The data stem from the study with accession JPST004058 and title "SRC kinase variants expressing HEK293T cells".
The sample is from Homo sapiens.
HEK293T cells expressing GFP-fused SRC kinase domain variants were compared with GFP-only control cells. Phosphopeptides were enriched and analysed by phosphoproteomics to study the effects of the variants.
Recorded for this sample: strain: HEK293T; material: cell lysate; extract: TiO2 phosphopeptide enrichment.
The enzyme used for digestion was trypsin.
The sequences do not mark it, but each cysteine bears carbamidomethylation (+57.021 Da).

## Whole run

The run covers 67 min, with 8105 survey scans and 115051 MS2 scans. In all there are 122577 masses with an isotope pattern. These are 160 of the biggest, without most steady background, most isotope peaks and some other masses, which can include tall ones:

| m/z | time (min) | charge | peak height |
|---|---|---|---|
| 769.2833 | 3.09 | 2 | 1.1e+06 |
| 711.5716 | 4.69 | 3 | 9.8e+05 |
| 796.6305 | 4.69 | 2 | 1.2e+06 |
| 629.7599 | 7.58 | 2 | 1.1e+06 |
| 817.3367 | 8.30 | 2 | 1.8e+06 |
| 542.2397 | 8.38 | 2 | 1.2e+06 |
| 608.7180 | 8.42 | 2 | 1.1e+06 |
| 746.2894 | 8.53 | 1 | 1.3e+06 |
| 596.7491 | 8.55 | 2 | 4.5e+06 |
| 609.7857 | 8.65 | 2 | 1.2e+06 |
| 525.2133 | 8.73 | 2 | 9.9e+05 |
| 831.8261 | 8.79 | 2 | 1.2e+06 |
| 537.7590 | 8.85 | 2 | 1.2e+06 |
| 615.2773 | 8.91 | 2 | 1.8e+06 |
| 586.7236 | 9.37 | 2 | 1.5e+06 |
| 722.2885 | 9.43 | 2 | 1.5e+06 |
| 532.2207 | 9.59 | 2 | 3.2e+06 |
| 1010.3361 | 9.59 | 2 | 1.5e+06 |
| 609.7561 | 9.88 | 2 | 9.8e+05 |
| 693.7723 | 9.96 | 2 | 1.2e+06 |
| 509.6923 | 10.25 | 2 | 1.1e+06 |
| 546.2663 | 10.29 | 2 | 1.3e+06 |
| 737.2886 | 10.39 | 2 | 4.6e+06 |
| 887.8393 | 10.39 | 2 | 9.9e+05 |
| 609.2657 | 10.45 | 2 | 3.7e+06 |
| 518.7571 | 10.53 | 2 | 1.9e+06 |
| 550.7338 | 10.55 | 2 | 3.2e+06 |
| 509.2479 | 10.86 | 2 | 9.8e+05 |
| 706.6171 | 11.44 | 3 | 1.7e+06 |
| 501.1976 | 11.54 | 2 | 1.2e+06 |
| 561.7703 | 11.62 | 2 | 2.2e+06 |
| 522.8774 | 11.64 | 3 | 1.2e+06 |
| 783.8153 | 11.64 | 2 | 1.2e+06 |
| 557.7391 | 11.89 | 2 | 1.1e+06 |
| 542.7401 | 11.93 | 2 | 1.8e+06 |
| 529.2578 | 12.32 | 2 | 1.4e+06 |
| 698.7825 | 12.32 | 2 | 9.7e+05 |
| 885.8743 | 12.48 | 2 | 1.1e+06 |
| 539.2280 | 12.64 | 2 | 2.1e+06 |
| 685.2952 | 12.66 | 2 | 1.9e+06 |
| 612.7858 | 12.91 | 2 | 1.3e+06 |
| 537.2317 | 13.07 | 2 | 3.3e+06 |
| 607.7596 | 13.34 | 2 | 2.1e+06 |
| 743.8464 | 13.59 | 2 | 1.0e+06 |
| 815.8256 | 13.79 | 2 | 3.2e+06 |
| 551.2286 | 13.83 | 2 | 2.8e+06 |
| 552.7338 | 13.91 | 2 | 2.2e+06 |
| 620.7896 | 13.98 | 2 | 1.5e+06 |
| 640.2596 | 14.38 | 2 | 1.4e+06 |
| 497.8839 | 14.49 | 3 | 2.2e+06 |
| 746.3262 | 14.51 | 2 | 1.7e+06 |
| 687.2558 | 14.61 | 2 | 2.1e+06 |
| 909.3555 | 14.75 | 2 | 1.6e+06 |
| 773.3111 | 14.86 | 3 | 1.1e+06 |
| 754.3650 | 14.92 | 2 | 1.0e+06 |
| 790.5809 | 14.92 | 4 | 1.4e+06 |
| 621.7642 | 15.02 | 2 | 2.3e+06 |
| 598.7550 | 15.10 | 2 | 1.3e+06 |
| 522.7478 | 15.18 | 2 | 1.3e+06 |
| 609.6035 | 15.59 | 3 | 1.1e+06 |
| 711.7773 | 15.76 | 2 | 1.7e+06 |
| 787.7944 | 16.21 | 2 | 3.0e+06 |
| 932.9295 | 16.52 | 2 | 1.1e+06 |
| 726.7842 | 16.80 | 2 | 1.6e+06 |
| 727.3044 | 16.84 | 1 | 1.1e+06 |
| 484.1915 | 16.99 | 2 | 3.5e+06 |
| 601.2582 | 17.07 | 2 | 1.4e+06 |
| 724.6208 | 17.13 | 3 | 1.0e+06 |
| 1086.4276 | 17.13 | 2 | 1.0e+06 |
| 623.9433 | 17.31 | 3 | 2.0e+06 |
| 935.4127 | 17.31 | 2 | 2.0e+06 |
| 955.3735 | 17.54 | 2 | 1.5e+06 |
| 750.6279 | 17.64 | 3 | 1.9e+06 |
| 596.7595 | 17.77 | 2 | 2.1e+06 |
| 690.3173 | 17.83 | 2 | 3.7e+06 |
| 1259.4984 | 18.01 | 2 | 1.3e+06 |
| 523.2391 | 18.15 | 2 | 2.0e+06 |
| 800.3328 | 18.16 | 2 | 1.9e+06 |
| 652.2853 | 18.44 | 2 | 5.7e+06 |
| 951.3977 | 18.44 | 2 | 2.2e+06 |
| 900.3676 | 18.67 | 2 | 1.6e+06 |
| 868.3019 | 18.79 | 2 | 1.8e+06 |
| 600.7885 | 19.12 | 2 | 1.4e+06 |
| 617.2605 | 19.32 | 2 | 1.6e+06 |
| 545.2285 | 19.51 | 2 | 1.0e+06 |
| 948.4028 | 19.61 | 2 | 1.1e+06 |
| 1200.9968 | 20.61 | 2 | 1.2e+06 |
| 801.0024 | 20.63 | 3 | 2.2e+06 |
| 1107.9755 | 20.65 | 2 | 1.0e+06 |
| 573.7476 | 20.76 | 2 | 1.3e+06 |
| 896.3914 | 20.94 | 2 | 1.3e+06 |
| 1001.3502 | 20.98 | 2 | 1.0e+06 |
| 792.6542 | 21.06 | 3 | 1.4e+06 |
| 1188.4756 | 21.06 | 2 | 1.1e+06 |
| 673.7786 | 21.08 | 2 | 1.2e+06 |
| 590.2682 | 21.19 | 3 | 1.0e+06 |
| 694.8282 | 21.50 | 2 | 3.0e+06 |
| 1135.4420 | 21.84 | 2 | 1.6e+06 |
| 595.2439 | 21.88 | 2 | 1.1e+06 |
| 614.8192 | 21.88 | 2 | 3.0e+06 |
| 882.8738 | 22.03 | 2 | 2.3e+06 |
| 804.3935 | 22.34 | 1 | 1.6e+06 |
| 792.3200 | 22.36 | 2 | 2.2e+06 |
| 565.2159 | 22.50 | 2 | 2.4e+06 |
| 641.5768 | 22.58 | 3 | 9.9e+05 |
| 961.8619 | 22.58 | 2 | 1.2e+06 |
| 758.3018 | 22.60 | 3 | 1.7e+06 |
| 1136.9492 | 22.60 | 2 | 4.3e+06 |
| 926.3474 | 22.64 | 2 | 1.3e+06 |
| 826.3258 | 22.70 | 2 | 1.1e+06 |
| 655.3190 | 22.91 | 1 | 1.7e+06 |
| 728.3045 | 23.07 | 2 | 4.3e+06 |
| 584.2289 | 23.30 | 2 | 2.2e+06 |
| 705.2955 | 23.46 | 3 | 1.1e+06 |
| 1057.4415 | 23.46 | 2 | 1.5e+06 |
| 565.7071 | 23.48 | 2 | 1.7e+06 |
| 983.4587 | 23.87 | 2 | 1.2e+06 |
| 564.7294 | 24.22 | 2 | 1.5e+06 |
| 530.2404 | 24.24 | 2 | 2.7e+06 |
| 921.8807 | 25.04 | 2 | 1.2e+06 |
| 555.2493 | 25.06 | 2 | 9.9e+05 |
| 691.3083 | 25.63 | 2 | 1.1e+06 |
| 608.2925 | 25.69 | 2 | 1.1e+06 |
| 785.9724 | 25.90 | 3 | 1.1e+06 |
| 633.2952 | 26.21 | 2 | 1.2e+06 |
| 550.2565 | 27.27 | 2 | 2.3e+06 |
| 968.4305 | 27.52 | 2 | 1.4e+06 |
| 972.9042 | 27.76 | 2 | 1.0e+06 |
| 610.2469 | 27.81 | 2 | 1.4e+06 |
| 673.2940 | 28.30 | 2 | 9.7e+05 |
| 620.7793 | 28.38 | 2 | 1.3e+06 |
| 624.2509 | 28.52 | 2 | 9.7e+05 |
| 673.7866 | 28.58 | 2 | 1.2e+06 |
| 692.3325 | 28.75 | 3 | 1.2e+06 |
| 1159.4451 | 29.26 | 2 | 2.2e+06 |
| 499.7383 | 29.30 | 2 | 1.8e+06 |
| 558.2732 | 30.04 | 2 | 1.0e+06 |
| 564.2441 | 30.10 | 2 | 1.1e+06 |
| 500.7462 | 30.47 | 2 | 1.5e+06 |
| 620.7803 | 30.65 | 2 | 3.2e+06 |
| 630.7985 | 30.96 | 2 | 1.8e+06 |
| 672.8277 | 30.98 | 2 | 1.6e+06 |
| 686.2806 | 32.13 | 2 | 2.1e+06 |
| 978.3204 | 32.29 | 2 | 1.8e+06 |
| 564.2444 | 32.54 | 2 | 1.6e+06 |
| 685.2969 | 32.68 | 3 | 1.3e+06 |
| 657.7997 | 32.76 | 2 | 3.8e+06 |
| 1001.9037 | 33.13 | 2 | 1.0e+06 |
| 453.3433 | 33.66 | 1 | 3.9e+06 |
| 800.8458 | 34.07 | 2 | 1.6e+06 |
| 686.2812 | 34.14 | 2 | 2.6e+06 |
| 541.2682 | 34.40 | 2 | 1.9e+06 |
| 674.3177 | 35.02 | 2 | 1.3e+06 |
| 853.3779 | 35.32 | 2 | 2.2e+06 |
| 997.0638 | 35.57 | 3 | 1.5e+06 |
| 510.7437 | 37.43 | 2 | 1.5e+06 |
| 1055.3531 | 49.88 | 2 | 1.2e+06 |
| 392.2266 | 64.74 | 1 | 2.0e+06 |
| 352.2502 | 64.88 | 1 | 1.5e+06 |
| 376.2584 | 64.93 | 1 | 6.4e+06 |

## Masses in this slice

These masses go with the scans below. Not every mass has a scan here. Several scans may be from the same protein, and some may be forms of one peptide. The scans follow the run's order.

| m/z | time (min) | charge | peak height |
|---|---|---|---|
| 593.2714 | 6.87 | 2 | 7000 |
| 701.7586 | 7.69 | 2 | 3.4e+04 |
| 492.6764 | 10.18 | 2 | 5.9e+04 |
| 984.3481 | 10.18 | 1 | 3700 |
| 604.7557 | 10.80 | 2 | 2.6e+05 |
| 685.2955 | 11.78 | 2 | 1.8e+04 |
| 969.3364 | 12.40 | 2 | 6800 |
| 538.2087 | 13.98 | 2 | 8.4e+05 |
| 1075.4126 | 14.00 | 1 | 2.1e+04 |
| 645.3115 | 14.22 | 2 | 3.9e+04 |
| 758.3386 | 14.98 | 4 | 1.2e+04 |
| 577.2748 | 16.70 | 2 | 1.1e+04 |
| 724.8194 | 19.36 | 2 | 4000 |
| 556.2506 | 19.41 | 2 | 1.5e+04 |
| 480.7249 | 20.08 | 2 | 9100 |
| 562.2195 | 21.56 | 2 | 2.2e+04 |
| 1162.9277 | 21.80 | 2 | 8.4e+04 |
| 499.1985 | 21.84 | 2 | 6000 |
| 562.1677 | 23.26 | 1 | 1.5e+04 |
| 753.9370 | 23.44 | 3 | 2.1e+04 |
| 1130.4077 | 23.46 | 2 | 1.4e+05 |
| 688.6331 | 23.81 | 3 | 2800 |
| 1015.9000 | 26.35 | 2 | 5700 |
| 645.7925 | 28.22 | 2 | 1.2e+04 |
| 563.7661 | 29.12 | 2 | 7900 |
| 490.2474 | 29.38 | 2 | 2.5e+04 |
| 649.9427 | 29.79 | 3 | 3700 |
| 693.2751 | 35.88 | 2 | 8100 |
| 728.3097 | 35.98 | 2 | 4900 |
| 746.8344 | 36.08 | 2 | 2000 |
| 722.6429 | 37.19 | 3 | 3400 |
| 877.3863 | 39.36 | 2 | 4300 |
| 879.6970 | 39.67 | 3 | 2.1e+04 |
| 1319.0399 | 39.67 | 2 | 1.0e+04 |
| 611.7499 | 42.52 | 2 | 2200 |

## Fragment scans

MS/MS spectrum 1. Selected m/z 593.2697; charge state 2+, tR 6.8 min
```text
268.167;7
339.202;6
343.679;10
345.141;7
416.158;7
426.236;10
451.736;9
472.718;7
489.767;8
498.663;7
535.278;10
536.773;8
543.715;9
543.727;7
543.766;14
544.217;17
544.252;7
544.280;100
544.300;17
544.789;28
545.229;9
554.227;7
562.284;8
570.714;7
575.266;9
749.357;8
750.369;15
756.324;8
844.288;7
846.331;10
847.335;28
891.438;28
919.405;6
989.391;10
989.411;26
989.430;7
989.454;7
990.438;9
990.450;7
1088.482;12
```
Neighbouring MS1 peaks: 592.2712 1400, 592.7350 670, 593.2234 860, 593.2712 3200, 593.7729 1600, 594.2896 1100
Peak annotations: 847.335 [y_7] | 989.411 [y_9 +AA] | 1088.482 [y_10 +V] | 268.167 [b_3 +PVA] | 339.202 [b_4 +A] | 426.236 [b_5 +S] | 749.357 [y_7-98] | 891.438 [y_9-98] | 756.324 [b_8-98] | 544.280 [precursor-98^2+]
Assignment: PVAASTCS[Phospho]GKK (likely, 75%); or PVAAST[Phospho]CSGKK (long shot, 20%); or PVAAS[Phospho]TCSGKK (long shot, 5%)
Protein: Protein regulator of cytokinesis 1 (PRC1, O43663)

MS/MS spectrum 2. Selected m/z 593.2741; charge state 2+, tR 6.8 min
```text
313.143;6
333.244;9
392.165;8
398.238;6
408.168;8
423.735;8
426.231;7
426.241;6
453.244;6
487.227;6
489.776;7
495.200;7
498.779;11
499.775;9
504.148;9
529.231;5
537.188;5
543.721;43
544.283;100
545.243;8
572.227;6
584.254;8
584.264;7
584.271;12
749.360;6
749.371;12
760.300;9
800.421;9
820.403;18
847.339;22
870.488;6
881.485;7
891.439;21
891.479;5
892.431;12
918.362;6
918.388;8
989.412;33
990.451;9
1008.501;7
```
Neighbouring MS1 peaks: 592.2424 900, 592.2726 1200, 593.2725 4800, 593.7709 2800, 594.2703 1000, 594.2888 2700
Peak annotations: 760.300 [y_6] | 847.339 [y_7 +S] | 918.362 [y_8 +A] | 989.412 [y_9 +A] | 495.200 [y_9^2+] | 426.231 [b_5] | 749.360 [y_7-98] | 820.403 [y_8-98] | 891.439 [y_9-98] | 398.238 [a_5] | 544.283 [precursor-98^2+] | 584.264 [precursor-18^2+]
Assignment: PVAASTCS[Phospho]GKK (toss-up, 60%); or PVAAST[Phospho]CSGKK (long shot, 15%)
Protein: Protein regulator of cytokinesis 1 (PRC1, O43663), if the peptide is right

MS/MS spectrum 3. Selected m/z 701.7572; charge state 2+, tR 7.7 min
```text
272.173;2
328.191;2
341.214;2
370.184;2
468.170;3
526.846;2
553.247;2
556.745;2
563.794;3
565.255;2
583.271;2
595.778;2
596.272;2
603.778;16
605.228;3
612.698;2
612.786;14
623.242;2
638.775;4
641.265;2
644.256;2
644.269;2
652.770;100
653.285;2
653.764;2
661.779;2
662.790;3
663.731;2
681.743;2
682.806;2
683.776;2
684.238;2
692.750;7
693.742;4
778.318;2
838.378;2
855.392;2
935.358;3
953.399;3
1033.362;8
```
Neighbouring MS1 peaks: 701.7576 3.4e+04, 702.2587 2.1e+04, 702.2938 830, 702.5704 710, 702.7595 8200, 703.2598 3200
Peak annotations: 272.173 [y_2 +PR] | 935.358 [y_6] | 370.184 [b_4-98] | 1033.362 [b_8-98] | 652.770 [precursor-98^2+] | 692.750 [precursor-18^2+]
Assignment: SRGS[Phospho]PRY[Phospho]S[Phospho]PR (long shot, 20%); or S[Phospho]RGSPRY[Phospho]S[Phospho]PR (long shot, 15%)
Protein: Serine/arginine-rich splicing factor 1 (SRSF1, Q07955), if the peptide is right

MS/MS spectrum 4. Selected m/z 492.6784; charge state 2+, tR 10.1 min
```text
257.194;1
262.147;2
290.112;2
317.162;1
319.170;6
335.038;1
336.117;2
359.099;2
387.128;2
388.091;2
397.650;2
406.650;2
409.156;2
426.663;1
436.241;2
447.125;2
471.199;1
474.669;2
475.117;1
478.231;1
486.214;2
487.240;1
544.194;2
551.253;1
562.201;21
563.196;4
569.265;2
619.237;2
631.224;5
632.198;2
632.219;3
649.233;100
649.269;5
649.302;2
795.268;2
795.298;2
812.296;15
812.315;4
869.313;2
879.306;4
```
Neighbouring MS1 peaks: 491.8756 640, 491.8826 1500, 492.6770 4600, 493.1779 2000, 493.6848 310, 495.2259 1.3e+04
Peak annotations: 262.147 [y_2 +SR] | 319.170 [y_3 +G] | 562.201 [y_4 +Y[Phospho]] | 649.233 [y_5 +S] | 812.296 [y_6 +Y] | 406.650 [y_6^2+] | 869.313 [y_7 +G] | 336.117 [b_3 +DGY] | 544.194 [y_4-18] | 631.224 [y_5-18] | 632.198 [y_5-17] | 795.268 [y_6-17] | 397.650 [y_6-18^2+] | 388.091 [internal-SY[Phospho]G] | 475.117 [internal-SY[Phospho]GS]
Assignment: DGYSY[Phospho]GSR (near certain, 99%)
Protein: Serine/arginine-rich splicing factor 6 (SRSF6, Q13247)

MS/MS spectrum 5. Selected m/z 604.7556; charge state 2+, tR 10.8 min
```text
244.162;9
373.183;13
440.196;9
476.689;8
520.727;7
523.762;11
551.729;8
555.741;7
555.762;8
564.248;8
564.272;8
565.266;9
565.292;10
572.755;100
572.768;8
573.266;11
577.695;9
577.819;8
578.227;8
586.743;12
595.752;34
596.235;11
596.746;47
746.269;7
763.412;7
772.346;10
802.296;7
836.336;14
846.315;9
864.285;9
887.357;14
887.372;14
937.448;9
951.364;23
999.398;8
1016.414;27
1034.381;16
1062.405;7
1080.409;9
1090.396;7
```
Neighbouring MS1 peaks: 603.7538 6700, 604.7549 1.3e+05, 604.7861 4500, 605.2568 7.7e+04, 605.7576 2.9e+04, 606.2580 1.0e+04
Peak annotations: 836.336 [y_6] | 951.364 [y_7 +D] | 1080.409 [y_8 +E] | 864.285 [b_6] | 1034.381 [b_8 +AV] | 887.372 [y_7-64] | 1016.414 [y_8-64] | 1062.405 [y_8-18] | 555.762 [precursor-98^2+] | 572.755 [precursor-64^2+] | 595.752 [precursor-18^2+] | 596.235 [precursor-17^2+]
Assignment: KEDM[Oxidation]TY[Phospho]AVR (near certain, 99%)
Protein: Serine/arginine-rich splicing factor 1 (SRSF1, Q07955)

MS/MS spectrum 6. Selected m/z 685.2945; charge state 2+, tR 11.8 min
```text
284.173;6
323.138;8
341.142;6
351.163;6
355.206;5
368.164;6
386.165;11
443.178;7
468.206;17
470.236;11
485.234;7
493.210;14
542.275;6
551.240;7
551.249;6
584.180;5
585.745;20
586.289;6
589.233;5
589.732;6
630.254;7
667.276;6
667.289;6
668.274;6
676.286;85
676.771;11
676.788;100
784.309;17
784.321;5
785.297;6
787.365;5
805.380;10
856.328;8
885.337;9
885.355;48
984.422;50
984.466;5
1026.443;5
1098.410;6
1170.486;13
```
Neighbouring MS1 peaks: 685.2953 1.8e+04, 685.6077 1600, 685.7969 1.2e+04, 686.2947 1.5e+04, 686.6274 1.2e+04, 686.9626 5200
Peak annotations: 284.173 [y_2 +HK] | 355.206 [y_3 +A] | 470.236 [y_4 +D] | 784.309 [y_6 +Y[Phospho]A] | 885.355 [y_7 +T] | 443.178 [y_7^2+] | 984.422 [y_8 +V] | 1170.486 [y_10 +GE] | 585.745 [y_10^2+] | 386.165 [b_4] | 485.234 [b_5 +V] | 586.289 [b_6 +T] | 468.206 [b_5-17] | 676.286 [precursor-18^2+] | 676.771 [precursor-17^2+] | 676.788 [precursor-18^2+ M+1]
Assignment: QAGEVTY[Phospho]ADAHK (near certain, 99%)
Protein: Serine/arginine-rich splicing factor 6 (SRSF6, Q13247) (or a close relative)

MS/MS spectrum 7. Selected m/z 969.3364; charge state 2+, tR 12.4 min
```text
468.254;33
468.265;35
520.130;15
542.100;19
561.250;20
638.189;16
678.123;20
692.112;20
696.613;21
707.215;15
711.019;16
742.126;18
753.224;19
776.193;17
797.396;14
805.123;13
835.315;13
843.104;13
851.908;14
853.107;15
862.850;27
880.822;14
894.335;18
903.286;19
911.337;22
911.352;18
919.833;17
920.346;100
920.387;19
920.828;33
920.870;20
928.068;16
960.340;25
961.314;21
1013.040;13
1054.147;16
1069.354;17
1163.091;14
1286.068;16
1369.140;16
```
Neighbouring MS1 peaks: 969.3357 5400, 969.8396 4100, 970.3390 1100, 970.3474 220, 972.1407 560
Peak annotations: 468.254 [y_4] | 835.315 [y_14^2+] | 920.346 [precursor-98^2+] | 960.340 [precursor-18^2+]
Assignment: S[Phospho]TSS[Phospho]ETDCNDNVPSHK (long shot, 10%); or S[Phospho]TSSET[Phospho]DCNDNVPSHK (long shot, 10%); or S[Phospho]TS[Phospho]SETDCNDNVPSHK (long shot, 10%); or S[Phospho]TSSETDCNDNVPS[Phospho]HK (long shot, 5%)
Protein: GRB2-associated-binding protein 1 (GAB1, Q13480), if the peptide is right

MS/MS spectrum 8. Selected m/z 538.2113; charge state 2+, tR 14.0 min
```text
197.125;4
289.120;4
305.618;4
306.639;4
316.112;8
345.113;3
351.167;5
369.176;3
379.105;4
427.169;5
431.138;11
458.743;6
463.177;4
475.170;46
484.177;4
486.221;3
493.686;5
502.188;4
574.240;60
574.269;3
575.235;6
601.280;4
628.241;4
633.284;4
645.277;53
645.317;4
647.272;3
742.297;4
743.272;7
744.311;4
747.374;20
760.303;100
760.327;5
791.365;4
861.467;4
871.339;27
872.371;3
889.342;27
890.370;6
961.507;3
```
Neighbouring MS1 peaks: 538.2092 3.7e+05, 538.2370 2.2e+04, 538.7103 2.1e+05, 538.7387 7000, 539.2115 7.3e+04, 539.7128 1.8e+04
Peak annotations: 475.170 [y_3 +Y[Phospho]GR] | 574.240 [y_4 +V] | 645.277 [y_5 +A] | 760.303 [y_6 +D] | 889.342 [y_7 +E] | 316.112 [b_3 +DAE] | 431.138 [b_4 +D] | 628.241 [y_5-17] | 742.297 [y_6-18] | 743.272 [y_6-17] | 871.339 [y_7-18] | 484.177 [b_5-18]
Assignment: DAEDAVY[Phospho]GR (near certain, 99%)
Protein: Serine/arginine-rich splicing factor 1 (SRSF1, Q07955)

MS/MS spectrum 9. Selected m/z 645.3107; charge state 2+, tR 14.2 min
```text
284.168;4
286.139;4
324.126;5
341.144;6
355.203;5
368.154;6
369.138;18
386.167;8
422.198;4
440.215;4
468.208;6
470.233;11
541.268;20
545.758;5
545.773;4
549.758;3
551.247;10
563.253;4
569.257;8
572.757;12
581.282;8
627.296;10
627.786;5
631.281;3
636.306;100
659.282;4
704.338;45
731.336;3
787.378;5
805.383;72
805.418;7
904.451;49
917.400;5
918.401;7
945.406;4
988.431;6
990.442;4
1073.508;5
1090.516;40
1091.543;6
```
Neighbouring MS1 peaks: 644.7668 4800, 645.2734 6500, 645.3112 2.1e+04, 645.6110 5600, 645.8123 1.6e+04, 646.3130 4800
Relative to scan 6, the neutral mass is about 79.97 Da lighter. The peaks in common include scan 6's b_4, y_2, y_3 and y_4. Moved by the same mass, divided by the ion's charge: scan 6's y_6 to 704.338, y_7 to 805.383, y_8 to 904.451, y_10 to 1090.516, y_10^2+ to 545.758.
Peak annotations: 284.168 [y_2 +HK] | 355.203 [y_3 +A] | 470.233 [y_4 +D] | 541.268 [y_5 +A] | 704.338 [y_6 +Y] | 805.383 [y_7 +T] | 904.451 [y_8 +V] | 1090.516 [y_10 +GE] | 545.758 [y_10^2+] | 581.282 [y_11^2+ +A] | 386.167 [b_4] | 787.378 [y_7-18] | 1073.508 [y_10-17] | 572.757 [y_11-17^2+] | 368.154 [b_4-18] | 369.138 [b_4-17] | 468.208 [b_5-17] | 569.257 [b_6-17] | 731.336 [b_7-18] | 917.400 [b_9-18] | 918.401 [b_9-17] | 988.431 [b_10-18] | 563.253 [b_11-18^2+] | 636.306 [precursor-18^2+] | 286.139 [internal-GEV]
Assignment: QAGEVTYADAHK (near certain, 99%)
Protein: Serine/arginine-rich splicing factor 6 (SRSF6, Q13247) (or a close relative)

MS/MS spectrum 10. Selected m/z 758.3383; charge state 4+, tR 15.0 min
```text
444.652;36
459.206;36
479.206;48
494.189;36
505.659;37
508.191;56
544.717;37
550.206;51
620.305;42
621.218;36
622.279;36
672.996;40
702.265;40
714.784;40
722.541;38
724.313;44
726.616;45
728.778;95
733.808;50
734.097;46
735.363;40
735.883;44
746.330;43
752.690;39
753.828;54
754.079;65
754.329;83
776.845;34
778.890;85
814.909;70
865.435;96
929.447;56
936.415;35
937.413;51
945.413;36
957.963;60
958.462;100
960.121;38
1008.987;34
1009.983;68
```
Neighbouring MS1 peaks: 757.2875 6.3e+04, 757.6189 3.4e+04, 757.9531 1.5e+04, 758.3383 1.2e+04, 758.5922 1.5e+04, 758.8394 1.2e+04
Peak annotations: 735.363 [y_14^2+] | 778.890 [y_15^2+ +S] | 929.447 [y_18^2+ +ETA] | 957.963 [y_19^2+ +G] | 508.191 [b_8^2+] | 702.265 [b_12^2+] | 550.206 [b_9-17^2+] | 728.778 [b_13-18^2+] | 753.828 [precursor-18^4+] | 754.079 [precursor-17^4+] | 754.329 [precursor-17^4+ M+1] | 958.462 [y_19^2+ M+1]
Assignment: S[Phospho]HSHTQEQTGETASEEQRPGGPSANVTK (long shot, 25%); or SHS[Phospho]HTQEQTGETASEEQRPGGPSANVTK (long shot, 20%); or SHSHT[Phospho]QEQTGETASEEQRPGGPSANVTK (long shot, 10%)
Protein: RNA polymerase II-associated protein 1 (RPAP1, Q9BWH6), if the peptide is right

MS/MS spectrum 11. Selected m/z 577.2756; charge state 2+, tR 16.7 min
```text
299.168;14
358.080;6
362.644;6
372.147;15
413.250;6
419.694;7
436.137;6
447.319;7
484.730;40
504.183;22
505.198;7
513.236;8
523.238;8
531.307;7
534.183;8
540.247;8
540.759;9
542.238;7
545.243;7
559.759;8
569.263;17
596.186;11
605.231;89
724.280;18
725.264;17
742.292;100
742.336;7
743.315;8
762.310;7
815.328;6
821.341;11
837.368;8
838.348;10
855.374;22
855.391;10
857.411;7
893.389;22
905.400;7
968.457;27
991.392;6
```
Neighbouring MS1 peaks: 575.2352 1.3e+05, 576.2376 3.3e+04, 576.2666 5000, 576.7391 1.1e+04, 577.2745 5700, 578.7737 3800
Peak annotations: 504.183 [y_3 +Y[Phospho]NK] | 605.231 [y_4 +T] | 742.292 [y_5 +H] | 855.374 [y_6 +I] | 968.457 [y_7 +L] | 484.730 [y_7^2+] | 299.168 [b_3 +GQL] | 893.389 [b_7] | 724.280 [y_5-18] | 725.264 [y_5-17] | 362.644 [y_5-18^2+] | 837.368 [y_6-18] | 838.348 [y_6-17] | 540.247 [y_8-17^2+] | 531.307 [b_5-18] | 358.080 [internal-Y[Phospho]N] | 596.186 [internal-HTY[Phospho]N]
Assignment: GQLIHTY[Phospho]NK (near certain, 99%)
Protein: 7-methylguanosine phosphate-specific 5'-nucleotidase (NT5C3B, Q969T7)

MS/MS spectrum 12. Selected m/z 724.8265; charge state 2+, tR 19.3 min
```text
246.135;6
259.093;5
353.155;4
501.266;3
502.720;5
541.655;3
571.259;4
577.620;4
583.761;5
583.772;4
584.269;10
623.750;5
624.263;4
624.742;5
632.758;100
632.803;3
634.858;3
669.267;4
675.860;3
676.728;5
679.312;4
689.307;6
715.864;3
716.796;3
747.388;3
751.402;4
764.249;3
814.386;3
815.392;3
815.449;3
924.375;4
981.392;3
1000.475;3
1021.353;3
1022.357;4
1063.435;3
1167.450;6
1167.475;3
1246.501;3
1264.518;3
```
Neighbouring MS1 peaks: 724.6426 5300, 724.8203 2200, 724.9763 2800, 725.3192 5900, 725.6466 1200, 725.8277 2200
Peak annotations: 501.266 [y_4] | 814.386 [y_7 +PTD] | 981.392 [y_8 +S[Phospho]] | 1167.450 [y_10 +AD] | 1264.518 [y_11 +P] | 632.758 [y_11^2+] | 689.307 [y_12^2+ +I] | 1246.501 [y_11-18] | 583.772 [y_11-98^2+] | 623.750 [y_11-18^2+]
Assignment: AIPADS[Phospho]PTDQEPK (very likely, 90%)
Protein: Choline/ethanolamine transporter FLVCR1 (FLVCR1, Q9Y5Y0)

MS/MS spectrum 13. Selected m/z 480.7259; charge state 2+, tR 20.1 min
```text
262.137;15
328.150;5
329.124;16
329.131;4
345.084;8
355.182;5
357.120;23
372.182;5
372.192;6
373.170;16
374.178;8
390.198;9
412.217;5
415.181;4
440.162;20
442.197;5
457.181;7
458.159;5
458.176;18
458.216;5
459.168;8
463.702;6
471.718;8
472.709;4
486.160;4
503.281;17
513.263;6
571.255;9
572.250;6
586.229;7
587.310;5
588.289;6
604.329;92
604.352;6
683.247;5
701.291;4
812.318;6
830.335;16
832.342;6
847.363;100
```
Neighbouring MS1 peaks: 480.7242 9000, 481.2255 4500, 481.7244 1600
Peak annotations: 262.137 [y_2 +DK] | 390.198 [y_3 +Q] | 503.281 [y_4 +L] | 604.329 [y_5 +T] | 847.363 [y_6 +Y[Phospho]] | 357.120 [b_2 +LY[Phospho]] | 458.176 [b_3 +T] | 571.255 [b_4 +L] | 372.192 [y_3-18] | 373.170 [y_3-17] | 587.310 [y_5-17] | 830.335 [y_6-17] | 415.181 [y_6-18^2+] | 440.162 [b_3-18] | 329.124 [a_2] | 471.718 [precursor-18^2+] | 345.084 [internal-Y[Phospho]T] | 586.229 [internal-Y[Phospho]TLQ]
Assignment: LY[Phospho]TLQDK (near certain, 99%)
Protein: Fatty acid synthase (FASN, P49327)

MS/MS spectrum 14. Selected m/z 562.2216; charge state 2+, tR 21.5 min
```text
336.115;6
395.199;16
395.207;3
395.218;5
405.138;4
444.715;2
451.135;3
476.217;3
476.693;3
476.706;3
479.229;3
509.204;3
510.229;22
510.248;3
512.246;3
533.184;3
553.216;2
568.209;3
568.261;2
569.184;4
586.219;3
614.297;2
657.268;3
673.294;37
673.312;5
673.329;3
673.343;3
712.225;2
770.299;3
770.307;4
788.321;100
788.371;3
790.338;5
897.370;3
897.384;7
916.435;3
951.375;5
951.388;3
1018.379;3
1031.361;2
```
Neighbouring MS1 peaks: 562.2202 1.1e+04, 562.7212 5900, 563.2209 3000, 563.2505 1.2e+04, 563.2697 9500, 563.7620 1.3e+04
Peak annotations: 395.207 [y_3 +GYR] | 510.229 [y_4 +D] | 673.294 [y_5 +Y] | 788.321 [y_6 +D] | 951.388 [y_7 +Y] | 336.115 [b_3 +DGY] | 770.307 [y_6-18] | 553.216 [precursor-18^2+]
Assignment: DGYDYDGYR (near certain, 99%)
Protein: Serine/arginine-rich splicing factor 1 (SRSF1, Q07955)

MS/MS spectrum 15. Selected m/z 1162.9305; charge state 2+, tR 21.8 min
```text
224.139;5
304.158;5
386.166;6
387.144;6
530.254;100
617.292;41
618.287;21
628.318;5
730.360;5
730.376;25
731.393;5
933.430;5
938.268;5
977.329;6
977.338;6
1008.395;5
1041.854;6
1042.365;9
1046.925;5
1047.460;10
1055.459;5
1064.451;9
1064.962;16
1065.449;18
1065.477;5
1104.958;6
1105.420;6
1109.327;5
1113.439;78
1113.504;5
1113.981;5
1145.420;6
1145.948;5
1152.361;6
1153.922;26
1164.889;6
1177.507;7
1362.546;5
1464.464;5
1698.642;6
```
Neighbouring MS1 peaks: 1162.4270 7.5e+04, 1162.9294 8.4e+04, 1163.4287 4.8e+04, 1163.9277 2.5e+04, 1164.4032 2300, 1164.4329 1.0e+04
Peak annotations: none
Assignment: no peptide assigned

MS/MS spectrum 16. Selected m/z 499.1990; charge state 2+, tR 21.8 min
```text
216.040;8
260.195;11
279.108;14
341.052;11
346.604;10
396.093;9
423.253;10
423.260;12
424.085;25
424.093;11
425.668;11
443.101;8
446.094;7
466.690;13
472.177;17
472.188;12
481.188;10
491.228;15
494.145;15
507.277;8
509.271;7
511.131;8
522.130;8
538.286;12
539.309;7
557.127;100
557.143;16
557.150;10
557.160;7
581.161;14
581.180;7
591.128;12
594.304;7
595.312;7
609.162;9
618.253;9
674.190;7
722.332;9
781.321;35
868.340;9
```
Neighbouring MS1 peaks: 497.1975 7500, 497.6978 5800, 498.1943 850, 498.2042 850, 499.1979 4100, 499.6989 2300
Peak annotations: 260.195 [y_2 +LK] | 423.260 [y_3 +Y] | 538.286 [y_4 +D] | 781.321 [y_5 +Y[Phospho]] | 868.340 [y_6 +S] | 425.668 [y_6-18^2+] | 557.127 [b_4-18] | 446.094 [internal-SY[Phospho]D] | 522.130 [internal-Y[Phospho]DY] | 609.162 [internal-SY[Phospho]DY] | 216.040 [immonium Y(ph)]
Assignment: ESY[Phospho]DYLK (near certain, 98%)
Protein: Vacuolar protein sorting-associated protein 29 (VPS29, Q9UBQ0)

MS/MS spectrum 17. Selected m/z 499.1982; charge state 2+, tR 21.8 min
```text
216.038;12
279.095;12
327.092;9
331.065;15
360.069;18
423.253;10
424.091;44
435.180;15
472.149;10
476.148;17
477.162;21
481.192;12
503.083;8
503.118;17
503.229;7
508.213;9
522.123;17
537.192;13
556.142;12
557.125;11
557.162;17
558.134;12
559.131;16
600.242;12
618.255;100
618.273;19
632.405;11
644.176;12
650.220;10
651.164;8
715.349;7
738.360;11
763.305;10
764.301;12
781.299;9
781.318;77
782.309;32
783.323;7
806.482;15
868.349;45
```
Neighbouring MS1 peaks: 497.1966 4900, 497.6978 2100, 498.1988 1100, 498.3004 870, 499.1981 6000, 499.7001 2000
Peak annotations: 503.229 [y_3 +Y[Phospho]LK] | 618.255 [y_4 +D] | 781.318 [y_5 +Y] | 868.349 [y_6 +S] | 600.242 [y_4-18] | 763.305 [y_5-18] | 764.301 [y_5-17] | 477.162 [b_4-18] | 472.149 [internal-DY[Phospho]L]
Assignment: ESYDY[Phospho]LK (near certain, 98%)
Protein: Vacuolar protein sorting-associated protein 29 (VPS29, Q9UBQ0)

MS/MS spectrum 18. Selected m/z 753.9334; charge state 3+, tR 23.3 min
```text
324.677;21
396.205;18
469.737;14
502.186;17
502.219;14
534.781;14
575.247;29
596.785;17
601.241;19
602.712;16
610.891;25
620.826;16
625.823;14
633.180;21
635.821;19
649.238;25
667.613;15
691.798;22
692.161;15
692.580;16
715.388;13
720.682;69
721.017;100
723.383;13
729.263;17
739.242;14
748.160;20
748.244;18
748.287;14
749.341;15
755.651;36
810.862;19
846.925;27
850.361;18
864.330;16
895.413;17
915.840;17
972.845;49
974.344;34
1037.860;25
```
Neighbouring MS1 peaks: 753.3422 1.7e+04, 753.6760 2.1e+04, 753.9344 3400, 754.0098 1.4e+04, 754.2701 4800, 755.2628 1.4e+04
Peak annotations: 972.845 [y_15^2+] | 502.186 [b_5] | 601.241 [b_6 +V] | 575.247 [b_11^2+] | 633.180 [y_9-18^2+]
Assignment: DAEDAVYGRDGY[Phospho]DY[Phospho]DGYR (long shot, 25%); or DAEDAVYGRDGYDY[Phospho]DGY[Phospho]R (long shot, 15%); or DAEDAVYGRDGY[Phospho]DYDGY[Phospho]R (long shot, 10%)
Protein: Serine/arginine-rich splicing factor 1 (SRSF1, Q07955), if the peptide is right

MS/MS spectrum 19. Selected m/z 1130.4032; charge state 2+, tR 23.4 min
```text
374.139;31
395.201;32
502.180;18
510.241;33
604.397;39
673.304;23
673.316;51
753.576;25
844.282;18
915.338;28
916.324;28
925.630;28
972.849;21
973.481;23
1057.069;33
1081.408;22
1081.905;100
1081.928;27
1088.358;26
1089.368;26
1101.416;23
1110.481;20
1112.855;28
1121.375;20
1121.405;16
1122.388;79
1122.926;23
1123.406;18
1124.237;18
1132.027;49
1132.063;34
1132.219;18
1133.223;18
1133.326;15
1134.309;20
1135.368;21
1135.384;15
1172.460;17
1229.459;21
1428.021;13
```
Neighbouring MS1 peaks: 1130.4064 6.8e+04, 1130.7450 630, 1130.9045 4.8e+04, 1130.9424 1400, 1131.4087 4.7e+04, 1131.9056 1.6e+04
Relative to scan 14, the neutral mass is about 1136.36 Da heavier. Recurring here: that scan's y_3, y_4 and y_5.
Peak annotations: 395.201 [y_3 +GYR] | 510.241 [y_4 +D] | 673.304 [y_5 +Y] | 1088.358 [y_8 +GY[Phospho]D] | 915.338 [y_14^2+] | 972.849 [y_15^2+ +D] | 502.180 [b_5] | 844.282 [b_7 +VY[Phospho]] | 1229.459 [b_11] | 1081.408 [precursor-98^2+] | 1121.405 [precursor-18^2+] | 1089.368 [y_8 M+1]
Assignment: DAEDAVY[Phospho]GRDGY[Phospho]DYDGYR (likely, 80%); or DAEDAVY[Phospho]GRDGYDY[Phospho]DGYR (long shot, 5%)
Protein: Serine/arginine-rich splicing factor 1 (SRSF1, Q07955)

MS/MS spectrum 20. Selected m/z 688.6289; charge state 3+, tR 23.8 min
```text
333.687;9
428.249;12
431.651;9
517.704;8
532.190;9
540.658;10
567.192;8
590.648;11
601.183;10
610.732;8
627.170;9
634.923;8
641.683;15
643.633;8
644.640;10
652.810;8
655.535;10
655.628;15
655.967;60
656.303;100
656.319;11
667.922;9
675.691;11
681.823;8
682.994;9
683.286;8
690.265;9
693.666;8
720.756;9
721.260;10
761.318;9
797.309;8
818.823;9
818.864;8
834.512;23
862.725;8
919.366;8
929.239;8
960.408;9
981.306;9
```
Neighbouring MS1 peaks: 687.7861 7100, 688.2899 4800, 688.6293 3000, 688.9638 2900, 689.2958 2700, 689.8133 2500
Peak annotations: 428.249 [y_4] | 834.512 [y_8] | 431.651 [b_6^2+] | 532.190 [b_8^2+ +SN] | 720.756 [b_11^2+ +S[Phospho]PL] | 818.823 [b_13^2+ +PV] | 655.967 [precursor-98^3+] | 656.303 [precursor-98^3+ M+1] | 721.260 [b_11^2+ M+1]
Assignment: S[Phospho]RS[Phospho]QSRSNS[Phospho]PLPVPPSK (long shot, 20%); or S[Phospho]RSQS[Phospho]RSNS[Phospho]PLPVPPSK (long shot, 15%); or SRS[Phospho]QS[Phospho]RSNS[Phospho]PLPVPPSK (long shot, 15%); or S[Phospho]RSQSRS[Phospho]NS[Phospho]PLPVPPSK (long shot, 5%)
Protein: Serine/arginine-rich splicing factor 6 (SRSF6, Q13247), if the peptide is right

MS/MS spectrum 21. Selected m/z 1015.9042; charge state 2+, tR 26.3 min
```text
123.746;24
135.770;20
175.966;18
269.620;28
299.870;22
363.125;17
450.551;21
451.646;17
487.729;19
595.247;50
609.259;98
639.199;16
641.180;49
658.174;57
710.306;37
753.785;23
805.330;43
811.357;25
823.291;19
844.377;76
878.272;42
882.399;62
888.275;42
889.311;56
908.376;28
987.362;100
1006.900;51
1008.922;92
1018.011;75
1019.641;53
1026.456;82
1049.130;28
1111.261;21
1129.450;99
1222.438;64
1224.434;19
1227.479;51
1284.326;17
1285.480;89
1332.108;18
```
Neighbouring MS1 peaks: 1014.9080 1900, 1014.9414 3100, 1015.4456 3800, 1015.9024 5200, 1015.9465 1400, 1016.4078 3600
Peak annotations: none
Assignment: unassigned

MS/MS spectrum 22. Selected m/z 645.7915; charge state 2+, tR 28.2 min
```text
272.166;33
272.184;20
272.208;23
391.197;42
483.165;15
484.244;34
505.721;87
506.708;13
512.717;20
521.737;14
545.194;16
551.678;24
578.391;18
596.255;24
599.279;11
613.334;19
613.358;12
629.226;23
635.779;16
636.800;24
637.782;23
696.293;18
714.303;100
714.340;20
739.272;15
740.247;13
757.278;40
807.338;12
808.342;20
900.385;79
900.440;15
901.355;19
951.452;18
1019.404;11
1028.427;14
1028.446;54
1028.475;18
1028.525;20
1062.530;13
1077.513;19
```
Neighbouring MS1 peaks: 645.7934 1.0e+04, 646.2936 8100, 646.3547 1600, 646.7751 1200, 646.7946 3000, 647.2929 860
Peak annotations: 484.244 [y_4] | 599.279 [y_5 +D] | 714.303 [y_6 +D] | 900.385 [y_7 +W] | 1028.446 [y_8 +Q] | 596.255 [y_9^2+ +Y] | 391.197 [b_3 +VYQ] | 807.338 [b_6 +WDD] | 1019.404 [b_8 +PD] | 696.293 [y_6-18] | 505.721 [y_8-18^2+] | 545.194 [internal-QWDD]
Assignment: VYQWDDPDPR (near certain, 99%)
Protein: Fatty acid synthase (FASN, P49327)

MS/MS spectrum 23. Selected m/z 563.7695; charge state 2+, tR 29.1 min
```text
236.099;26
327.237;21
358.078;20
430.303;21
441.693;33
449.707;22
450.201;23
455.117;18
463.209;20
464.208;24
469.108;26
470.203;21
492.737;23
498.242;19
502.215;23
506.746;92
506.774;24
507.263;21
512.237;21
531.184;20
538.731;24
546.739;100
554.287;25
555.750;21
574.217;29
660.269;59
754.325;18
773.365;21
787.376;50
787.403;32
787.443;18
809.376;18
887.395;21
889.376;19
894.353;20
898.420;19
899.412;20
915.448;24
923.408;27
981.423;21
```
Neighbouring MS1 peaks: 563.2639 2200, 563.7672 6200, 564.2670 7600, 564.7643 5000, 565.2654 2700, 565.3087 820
Peak annotations: 430.303 [y_4] | 787.376 [y_6 +NY[Phospho]] | 915.448 [y_7 +Q] | 506.746 [y_8^2+ +P] | 923.408 [b_7] | 898.420 [y_7-17] | 449.707 [y_7-17^2+] | 498.242 [y_8-17^2+] | 470.203 [internal-Y[Phospho]LL]
Assignment: NPQNY[Phospho]LLGK (near certain, 99%)
Protein: Ras-associated and pleckstrin homology domains-containing protein 1 (RAPH1, Q70E73)

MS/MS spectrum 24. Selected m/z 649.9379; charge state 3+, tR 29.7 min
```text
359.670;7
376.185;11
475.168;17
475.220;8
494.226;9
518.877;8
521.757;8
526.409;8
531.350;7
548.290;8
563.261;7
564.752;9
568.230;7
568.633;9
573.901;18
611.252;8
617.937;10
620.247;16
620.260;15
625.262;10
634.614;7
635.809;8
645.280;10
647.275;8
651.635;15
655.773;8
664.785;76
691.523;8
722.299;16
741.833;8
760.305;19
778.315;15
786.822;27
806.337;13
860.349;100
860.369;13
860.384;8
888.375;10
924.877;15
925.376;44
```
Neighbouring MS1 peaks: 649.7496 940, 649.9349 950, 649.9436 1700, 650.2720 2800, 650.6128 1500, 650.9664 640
Relative to scan 8, the neutral mass is about 872.38 Da heavier. Shared peaks include that scan's y_3, y_5 and y_6.
Peak annotations: 475.168 [y_3 +Y[Phospho]GR] | 645.280 [y_5 +AV] | 760.305 [y_6 +D] | 664.785 [y_11^2+] | 722.299 [y_12^2+ +D] | 786.822 [y_13^2+ +E] | 860.349 [y_14^2+ +F] | 573.901 [y_14^3+] | 924.877 [y_15^2+ +E] | 376.185 [b_3 +VEF] | 620.260 [b_5 +ED] | 655.773 [y_11-18^2+] | 778.315 [y_13-17^2+]
Assignment: VEFEDPRDAEDAVY[Phospho]GR (near certain, 99%)
Protein: Serine/arginine-rich splicing factor 1 (SRSF1, Q07955)

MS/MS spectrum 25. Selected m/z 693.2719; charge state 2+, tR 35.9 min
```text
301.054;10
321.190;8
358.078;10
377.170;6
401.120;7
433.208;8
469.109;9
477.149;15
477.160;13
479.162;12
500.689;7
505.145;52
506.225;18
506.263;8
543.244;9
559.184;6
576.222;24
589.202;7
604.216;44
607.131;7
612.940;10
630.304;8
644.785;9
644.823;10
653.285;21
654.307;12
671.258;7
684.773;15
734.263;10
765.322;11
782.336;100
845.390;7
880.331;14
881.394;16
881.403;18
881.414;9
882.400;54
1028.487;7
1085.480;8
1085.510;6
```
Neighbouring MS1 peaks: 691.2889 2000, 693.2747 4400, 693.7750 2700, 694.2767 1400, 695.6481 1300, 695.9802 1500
Peak annotations: 506.225 [y_4] | 653.285 [y_5 +F] | 782.336 [y_6 +E] | 881.403 [y_7 +V] | 1028.487 [y_8 +F] | 1085.480 [y_9 +G] | 543.244 [y_9^2+] | 301.054 [b_2 +GY[Phospho]] | 358.078 [b_3 +G] | 505.145 [b_4 +F] | 604.216 [b_5 +V] | 880.331 [b_7 +EF] | 477.149 [a_4] | 576.222 [a_5] | 684.773 [precursor-17^2+] | 433.208 [internal-GFVE]
Assignment: GY[Phospho]GFVEFEDSR (near certain, 98%)
Protein: Serine/arginine-rich splicing factor 6 (SRSF6, Q13247)

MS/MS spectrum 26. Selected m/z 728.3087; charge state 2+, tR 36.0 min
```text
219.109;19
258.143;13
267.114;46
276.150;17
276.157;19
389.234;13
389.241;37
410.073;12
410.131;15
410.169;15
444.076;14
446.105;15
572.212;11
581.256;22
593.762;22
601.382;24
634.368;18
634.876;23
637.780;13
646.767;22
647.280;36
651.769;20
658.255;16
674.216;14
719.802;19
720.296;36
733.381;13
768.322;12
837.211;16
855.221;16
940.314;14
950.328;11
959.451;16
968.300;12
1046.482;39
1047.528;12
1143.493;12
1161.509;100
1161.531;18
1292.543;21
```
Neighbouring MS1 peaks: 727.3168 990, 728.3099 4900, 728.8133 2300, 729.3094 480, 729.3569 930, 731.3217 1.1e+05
Peak annotations: 276.157 [y_2 +EK] | 389.241 [y_3 +L] | 601.382 [y_5 +IV] | 959.451 [y_7 +Y[Phospho]D] | 1046.482 [y_8 +S] | 1161.509 [y_9 +D] | 581.256 [y_9^2+] | 1292.543 [y_10 +M] | 646.767 [y_10^2+] | 410.131 [b_3 +YMD] | 855.221 [b_6 +SY[Phospho]D] | 968.300 [b_7 +I] | 258.143 [y_2-18] | 1143.493 [y_9-18] | 637.780 [y_10-18^2+] | 837.211 [b_6-18] | 267.114 [a_2] | 940.314 [a_7] | 719.802 [precursor-17^2+]
Assignment: YMDSY[Phospho]DIVLEK (near certain, 99%)
Protein: 7-methylguanosine phosphate-specific 5'-nucleotidase (NT5C3B, Q969T7)

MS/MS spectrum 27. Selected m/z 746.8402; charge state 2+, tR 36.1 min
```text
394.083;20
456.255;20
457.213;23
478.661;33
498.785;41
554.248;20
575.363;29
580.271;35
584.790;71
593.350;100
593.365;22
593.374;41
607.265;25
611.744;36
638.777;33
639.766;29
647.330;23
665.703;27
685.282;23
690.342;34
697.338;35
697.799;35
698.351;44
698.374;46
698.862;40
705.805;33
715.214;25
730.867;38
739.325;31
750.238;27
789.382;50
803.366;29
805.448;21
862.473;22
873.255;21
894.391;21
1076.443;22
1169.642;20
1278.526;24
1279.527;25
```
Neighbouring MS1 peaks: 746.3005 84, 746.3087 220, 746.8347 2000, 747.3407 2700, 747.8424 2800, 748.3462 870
Peak annotations: 894.391 [y_6] | 1278.526 [y_10] | 639.766 [y_10^2+] | 1279.527 [y_10 M+1]
Assignment: LTGDPDVLEY[Phospho]YK (long shot, 35%); or LTGDPDVLEYY[Phospho]K (long shot, 20%)
Protein: GRB2-associated-binding protein 1 (GAB1, Q13480), if the peptide is right

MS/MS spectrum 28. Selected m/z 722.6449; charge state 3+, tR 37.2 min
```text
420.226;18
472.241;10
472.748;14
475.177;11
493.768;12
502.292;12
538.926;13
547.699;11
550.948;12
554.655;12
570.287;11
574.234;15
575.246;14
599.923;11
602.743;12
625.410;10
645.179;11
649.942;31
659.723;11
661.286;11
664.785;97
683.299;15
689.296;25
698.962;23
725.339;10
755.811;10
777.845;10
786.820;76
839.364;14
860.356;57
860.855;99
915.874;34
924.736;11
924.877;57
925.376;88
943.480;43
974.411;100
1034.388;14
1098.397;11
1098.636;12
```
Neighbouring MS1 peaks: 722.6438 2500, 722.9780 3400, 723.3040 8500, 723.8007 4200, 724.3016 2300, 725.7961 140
Against scan 24, this peptide measures about 218.12 Da heavier. The peaks in common include that scan's y_3, y_11^2+, y_13^2+, y_14^2+ and y_15^2+.
Peak annotations: 475.177 [y_3 +Y[Phospho]GR] | 574.234 [y_4 +V] | 664.785 [y_11^2+] | 786.820 [y_13^2+ +ED] | 860.356 [y_14^2+ +F] | 924.877 [y_15^2+ +E] | 974.411 [y_16^2+ +V] | 649.942 [y_16^3+] | 698.962 [y_17^3+ +F] | 915.874 [y_15-18^2+] | 860.855 [y_14^2+ M+1] | 925.376 [y_15^2+ M+1]
Assignment: AFVEFEDPRDAEDAVY[Phospho]GR (very likely, 90%)
Protein: Serine/arginine-rich splicing factor 1 (SRSF1, Q07955)

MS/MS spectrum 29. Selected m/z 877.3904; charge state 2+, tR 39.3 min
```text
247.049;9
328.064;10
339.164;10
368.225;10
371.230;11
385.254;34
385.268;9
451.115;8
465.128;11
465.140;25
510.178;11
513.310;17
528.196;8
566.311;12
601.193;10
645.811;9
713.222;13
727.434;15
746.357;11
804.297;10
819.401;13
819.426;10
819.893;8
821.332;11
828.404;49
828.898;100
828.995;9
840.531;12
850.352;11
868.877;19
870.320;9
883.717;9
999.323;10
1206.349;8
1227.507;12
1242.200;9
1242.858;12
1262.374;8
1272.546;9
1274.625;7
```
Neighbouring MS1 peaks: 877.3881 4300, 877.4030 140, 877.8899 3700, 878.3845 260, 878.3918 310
Peak annotations: 385.254 [y_3 +PLR] | 513.310 [y_4 +Q] | 727.434 [y_6 +TL] | 840.531 [y_7 +L] | 465.140 [b_4] | 368.225 [y_3-17] | 247.049 [b_2-18] | 828.404 [precursor-98^2+] | 868.877 [precursor-17^2+]
Assignment: S[Phospho]PEACCELTLQPLR (very likely, 90%)
Protein: Uroporphyrinogen decarboxylase (UROD, P06132)

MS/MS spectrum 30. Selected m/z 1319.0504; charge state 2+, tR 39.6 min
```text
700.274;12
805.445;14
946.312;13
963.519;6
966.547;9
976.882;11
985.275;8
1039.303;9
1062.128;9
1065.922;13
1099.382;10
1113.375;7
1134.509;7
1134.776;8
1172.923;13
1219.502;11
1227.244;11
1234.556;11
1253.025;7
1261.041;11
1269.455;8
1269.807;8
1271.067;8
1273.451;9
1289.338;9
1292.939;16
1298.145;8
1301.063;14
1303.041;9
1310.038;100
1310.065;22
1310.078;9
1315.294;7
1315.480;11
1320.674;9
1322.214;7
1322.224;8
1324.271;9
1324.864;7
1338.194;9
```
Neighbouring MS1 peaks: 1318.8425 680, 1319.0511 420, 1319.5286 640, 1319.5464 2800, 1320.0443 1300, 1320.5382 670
Peak annotations: 805.445 [y_7] | 963.519 [y_9 +GT] | 946.312 [b_8] | 1310.038 [precursor-18^2+]
Assignment: EAGDVCY[Phospho]ADVY[Phospho]RDGTGVVEFVR (toss-up, 55%)
Protein: Serine/arginine-rich splicing factor 1 (SRSF1, Q07955), if the peptide is right

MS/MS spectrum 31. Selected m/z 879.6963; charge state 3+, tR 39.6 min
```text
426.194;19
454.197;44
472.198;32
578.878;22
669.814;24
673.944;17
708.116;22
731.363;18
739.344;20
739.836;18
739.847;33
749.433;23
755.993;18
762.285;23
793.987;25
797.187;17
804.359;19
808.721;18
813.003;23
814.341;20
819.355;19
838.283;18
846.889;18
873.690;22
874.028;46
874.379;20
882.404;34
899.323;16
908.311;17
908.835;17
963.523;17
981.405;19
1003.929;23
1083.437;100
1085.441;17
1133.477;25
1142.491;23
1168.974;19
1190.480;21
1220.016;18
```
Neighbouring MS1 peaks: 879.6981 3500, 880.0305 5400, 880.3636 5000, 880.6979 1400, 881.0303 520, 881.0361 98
Peak annotations: 963.523 [y_9] | 739.344 [y_12^2+ +Y[Phospho]RD] | 1083.437 [y_17^2+] | 1190.480 [y_19^2+ +DV] | 793.987 [y_19^3+] | 813.003 [y_20^3+ +G] | 472.198 [b_5] | 454.197 [b_5-18] | 908.311 [b_15-17^2+] | 873.690 [precursor-18^3+] | 874.028 [precursor-17^3+] | 739.847 [y_12^2+ M+1]
Assignment: EAGDVCY[Phospho]ADVY[Phospho]RDGTGVVEFVR (toss-up, 60%)
Protein: Serine/arginine-rich splicing factor 1 (SRSF1, Q07955), if the peptide is right

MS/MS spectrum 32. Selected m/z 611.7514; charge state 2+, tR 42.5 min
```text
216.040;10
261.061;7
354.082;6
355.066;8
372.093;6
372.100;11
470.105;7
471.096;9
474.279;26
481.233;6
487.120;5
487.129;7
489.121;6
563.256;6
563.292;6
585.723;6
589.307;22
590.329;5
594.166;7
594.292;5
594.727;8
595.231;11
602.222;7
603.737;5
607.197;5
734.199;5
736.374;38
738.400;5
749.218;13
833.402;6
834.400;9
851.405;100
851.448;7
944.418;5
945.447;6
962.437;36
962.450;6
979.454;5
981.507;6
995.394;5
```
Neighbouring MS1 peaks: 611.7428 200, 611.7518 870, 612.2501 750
Peak annotations: 474.279 [y_3 +WLR] | 589.307 [y_4 +D] | 736.374 [y_5 +F] | 851.405 [y_6 +D] | 979.454 [y_7 +Q] | 372.093 [b_2 +Y[Phospho]Q] | 487.120 [b_3 +D] | 749.218 [b_5 +FD] | 833.402 [y_6-18] | 962.437 [y_7-17] | 481.233 [y_7-18^2+] | 354.082 [b_2-18] | 355.066 [b_2-17] | 470.105 [b_3-17] | 216.040 [a_1]
Assignment: Y[Phospho]QDFDWLR (near certain, 99%)
Protein: Sorting nexin-30 (SNX30, Q5VWJ9)

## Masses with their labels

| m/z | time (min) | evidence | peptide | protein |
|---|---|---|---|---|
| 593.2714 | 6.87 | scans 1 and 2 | PVAASTCS[Phospho]GKK (site uncertain) | PRC1 |
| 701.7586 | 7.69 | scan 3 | SRGS[Phospho]PRY[Phospho]S[Phospho]PR (only a guess) | SRSF1, if the peptide is right |
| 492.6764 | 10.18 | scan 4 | DGYSY[Phospho]GSR | SRSF6 |
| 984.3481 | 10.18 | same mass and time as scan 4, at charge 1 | DGYSY[Phospho]GSR | SRSF6 |
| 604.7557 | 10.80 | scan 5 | KEDM[Oxidation]TY[Phospho]AVR | SRSF1 |
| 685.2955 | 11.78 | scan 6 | QAGEVTY[Phospho]ADAHK | SRSF6 (or a close relative) |
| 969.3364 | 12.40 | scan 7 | S[Phospho]TSS[Phospho]ETDCNDNVPSHK (only a guess) | GAB1, if the peptide is right |
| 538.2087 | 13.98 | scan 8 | DAEDAVY[Phospho]GR | SRSF1 |
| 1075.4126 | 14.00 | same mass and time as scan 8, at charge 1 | DAEDAVY[Phospho]GR | SRSF1 |
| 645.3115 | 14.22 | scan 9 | QAGEVTYADAHK | SRSF6 (or a close relative) |
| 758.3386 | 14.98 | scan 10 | S[Phospho]HSHTQEQTGETASEEQRPGGPSANVTK (only a guess) | RPAP1, if the peptide is right |
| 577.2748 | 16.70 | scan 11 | GQLIHTY[Phospho]NK | NT5C3B |
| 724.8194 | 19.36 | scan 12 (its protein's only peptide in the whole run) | AIPADS[Phospho]PTDQEPK | FLVCR1 (rests on one peptide) |
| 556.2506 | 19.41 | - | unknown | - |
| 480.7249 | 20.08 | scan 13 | LY[Phospho]TLQDK | FASN |
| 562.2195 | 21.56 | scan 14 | DGYDYDGYR | SRSF1 |
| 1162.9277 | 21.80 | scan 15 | unknown | - |
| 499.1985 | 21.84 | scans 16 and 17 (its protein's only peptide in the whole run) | ESYDY[Phospho]LK | VPS29 (rests on one peptide) |
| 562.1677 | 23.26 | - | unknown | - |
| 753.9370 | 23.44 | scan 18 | DAEDAVYGRDGY[Phospho]DY[Phospho]DGYR (only a guess) | SRSF1, if the peptide is right |
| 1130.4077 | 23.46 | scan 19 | DAEDAVY[Phospho]GRDGY[Phospho]DYDGYR (site uncertain) | SRSF1 |
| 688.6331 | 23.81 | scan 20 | S[Phospho]RS[Phospho]QSRSNS[Phospho]PLPVPPSK (only a guess) | SRSF6, if the peptide is right |
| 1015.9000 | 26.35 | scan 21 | unknown | - |
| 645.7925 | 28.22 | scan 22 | VYQWDDPDPR | FASN |
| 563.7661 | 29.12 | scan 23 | NPQNY[Phospho]LLGK | RAPH1 |
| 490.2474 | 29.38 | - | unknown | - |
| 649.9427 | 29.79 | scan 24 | VEFEDPRDAEDAVY[Phospho]GR | SRSF1 |
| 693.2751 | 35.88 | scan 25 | GY[Phospho]GFVEFEDSR | SRSF6 |
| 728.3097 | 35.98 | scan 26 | YMDSY[Phospho]DIVLEK | NT5C3B |
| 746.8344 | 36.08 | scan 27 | LTGDPDVLEY[Phospho]YK (only a guess) | GAB1, if the peptide is right |
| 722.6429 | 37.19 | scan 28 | AFVEFEDPRDAEDAVY[Phospho]GR | SRSF1 |
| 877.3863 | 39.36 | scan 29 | S[Phospho]PEACCELTLQPLR | UROD |
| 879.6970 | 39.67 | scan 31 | EAGDVCY[Phospho]ADVY[Phospho]RDGTGVVEFVR (uncertain) | SRSF1, if the peptide is right |
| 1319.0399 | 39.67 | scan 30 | EAGDVCY[Phospho]ADVY[Phospho]RDGTGVVEFVR (uncertain) | SRSF1, if the peptide is right |
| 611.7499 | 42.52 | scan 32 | Y[Phospho]QDFDWLR | SNX30 |

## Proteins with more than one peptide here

- Scans 4, 6, 9 and 25: 3 peptides of Serine/arginine-rich splicing factor 6 (SRSF6, Q13247). These scans cover residues 36-46, 78-85 and 132-143 of its 344 residues. 1 of the peptides could also come from a close relative. Scan 20 may belong here too.
- Scans 5, 8, 14, 19, 24 and 28: 6 peptides of Serine/arginine-rich splicing factor 1 (SRSF1, Q07955). These scans cover residues 57-83 and 165-173 of its 248 residues. Scans 3, 18, 30 and 31 may belong here too.
- Scans 11 and 26: 2 peptides of 7-methylguanosine phosphate-specific 5'-nucleotidase (NT5C3B, Q969T7). These scans cover residues 197-205 and 264-274 of its 300 residues.
- Scans 13 and 22: 2 peptides of Fatty acid synthase (FASN, P49327). These scans cover residues 958-967 and 1066-1072 of its 2511 residues.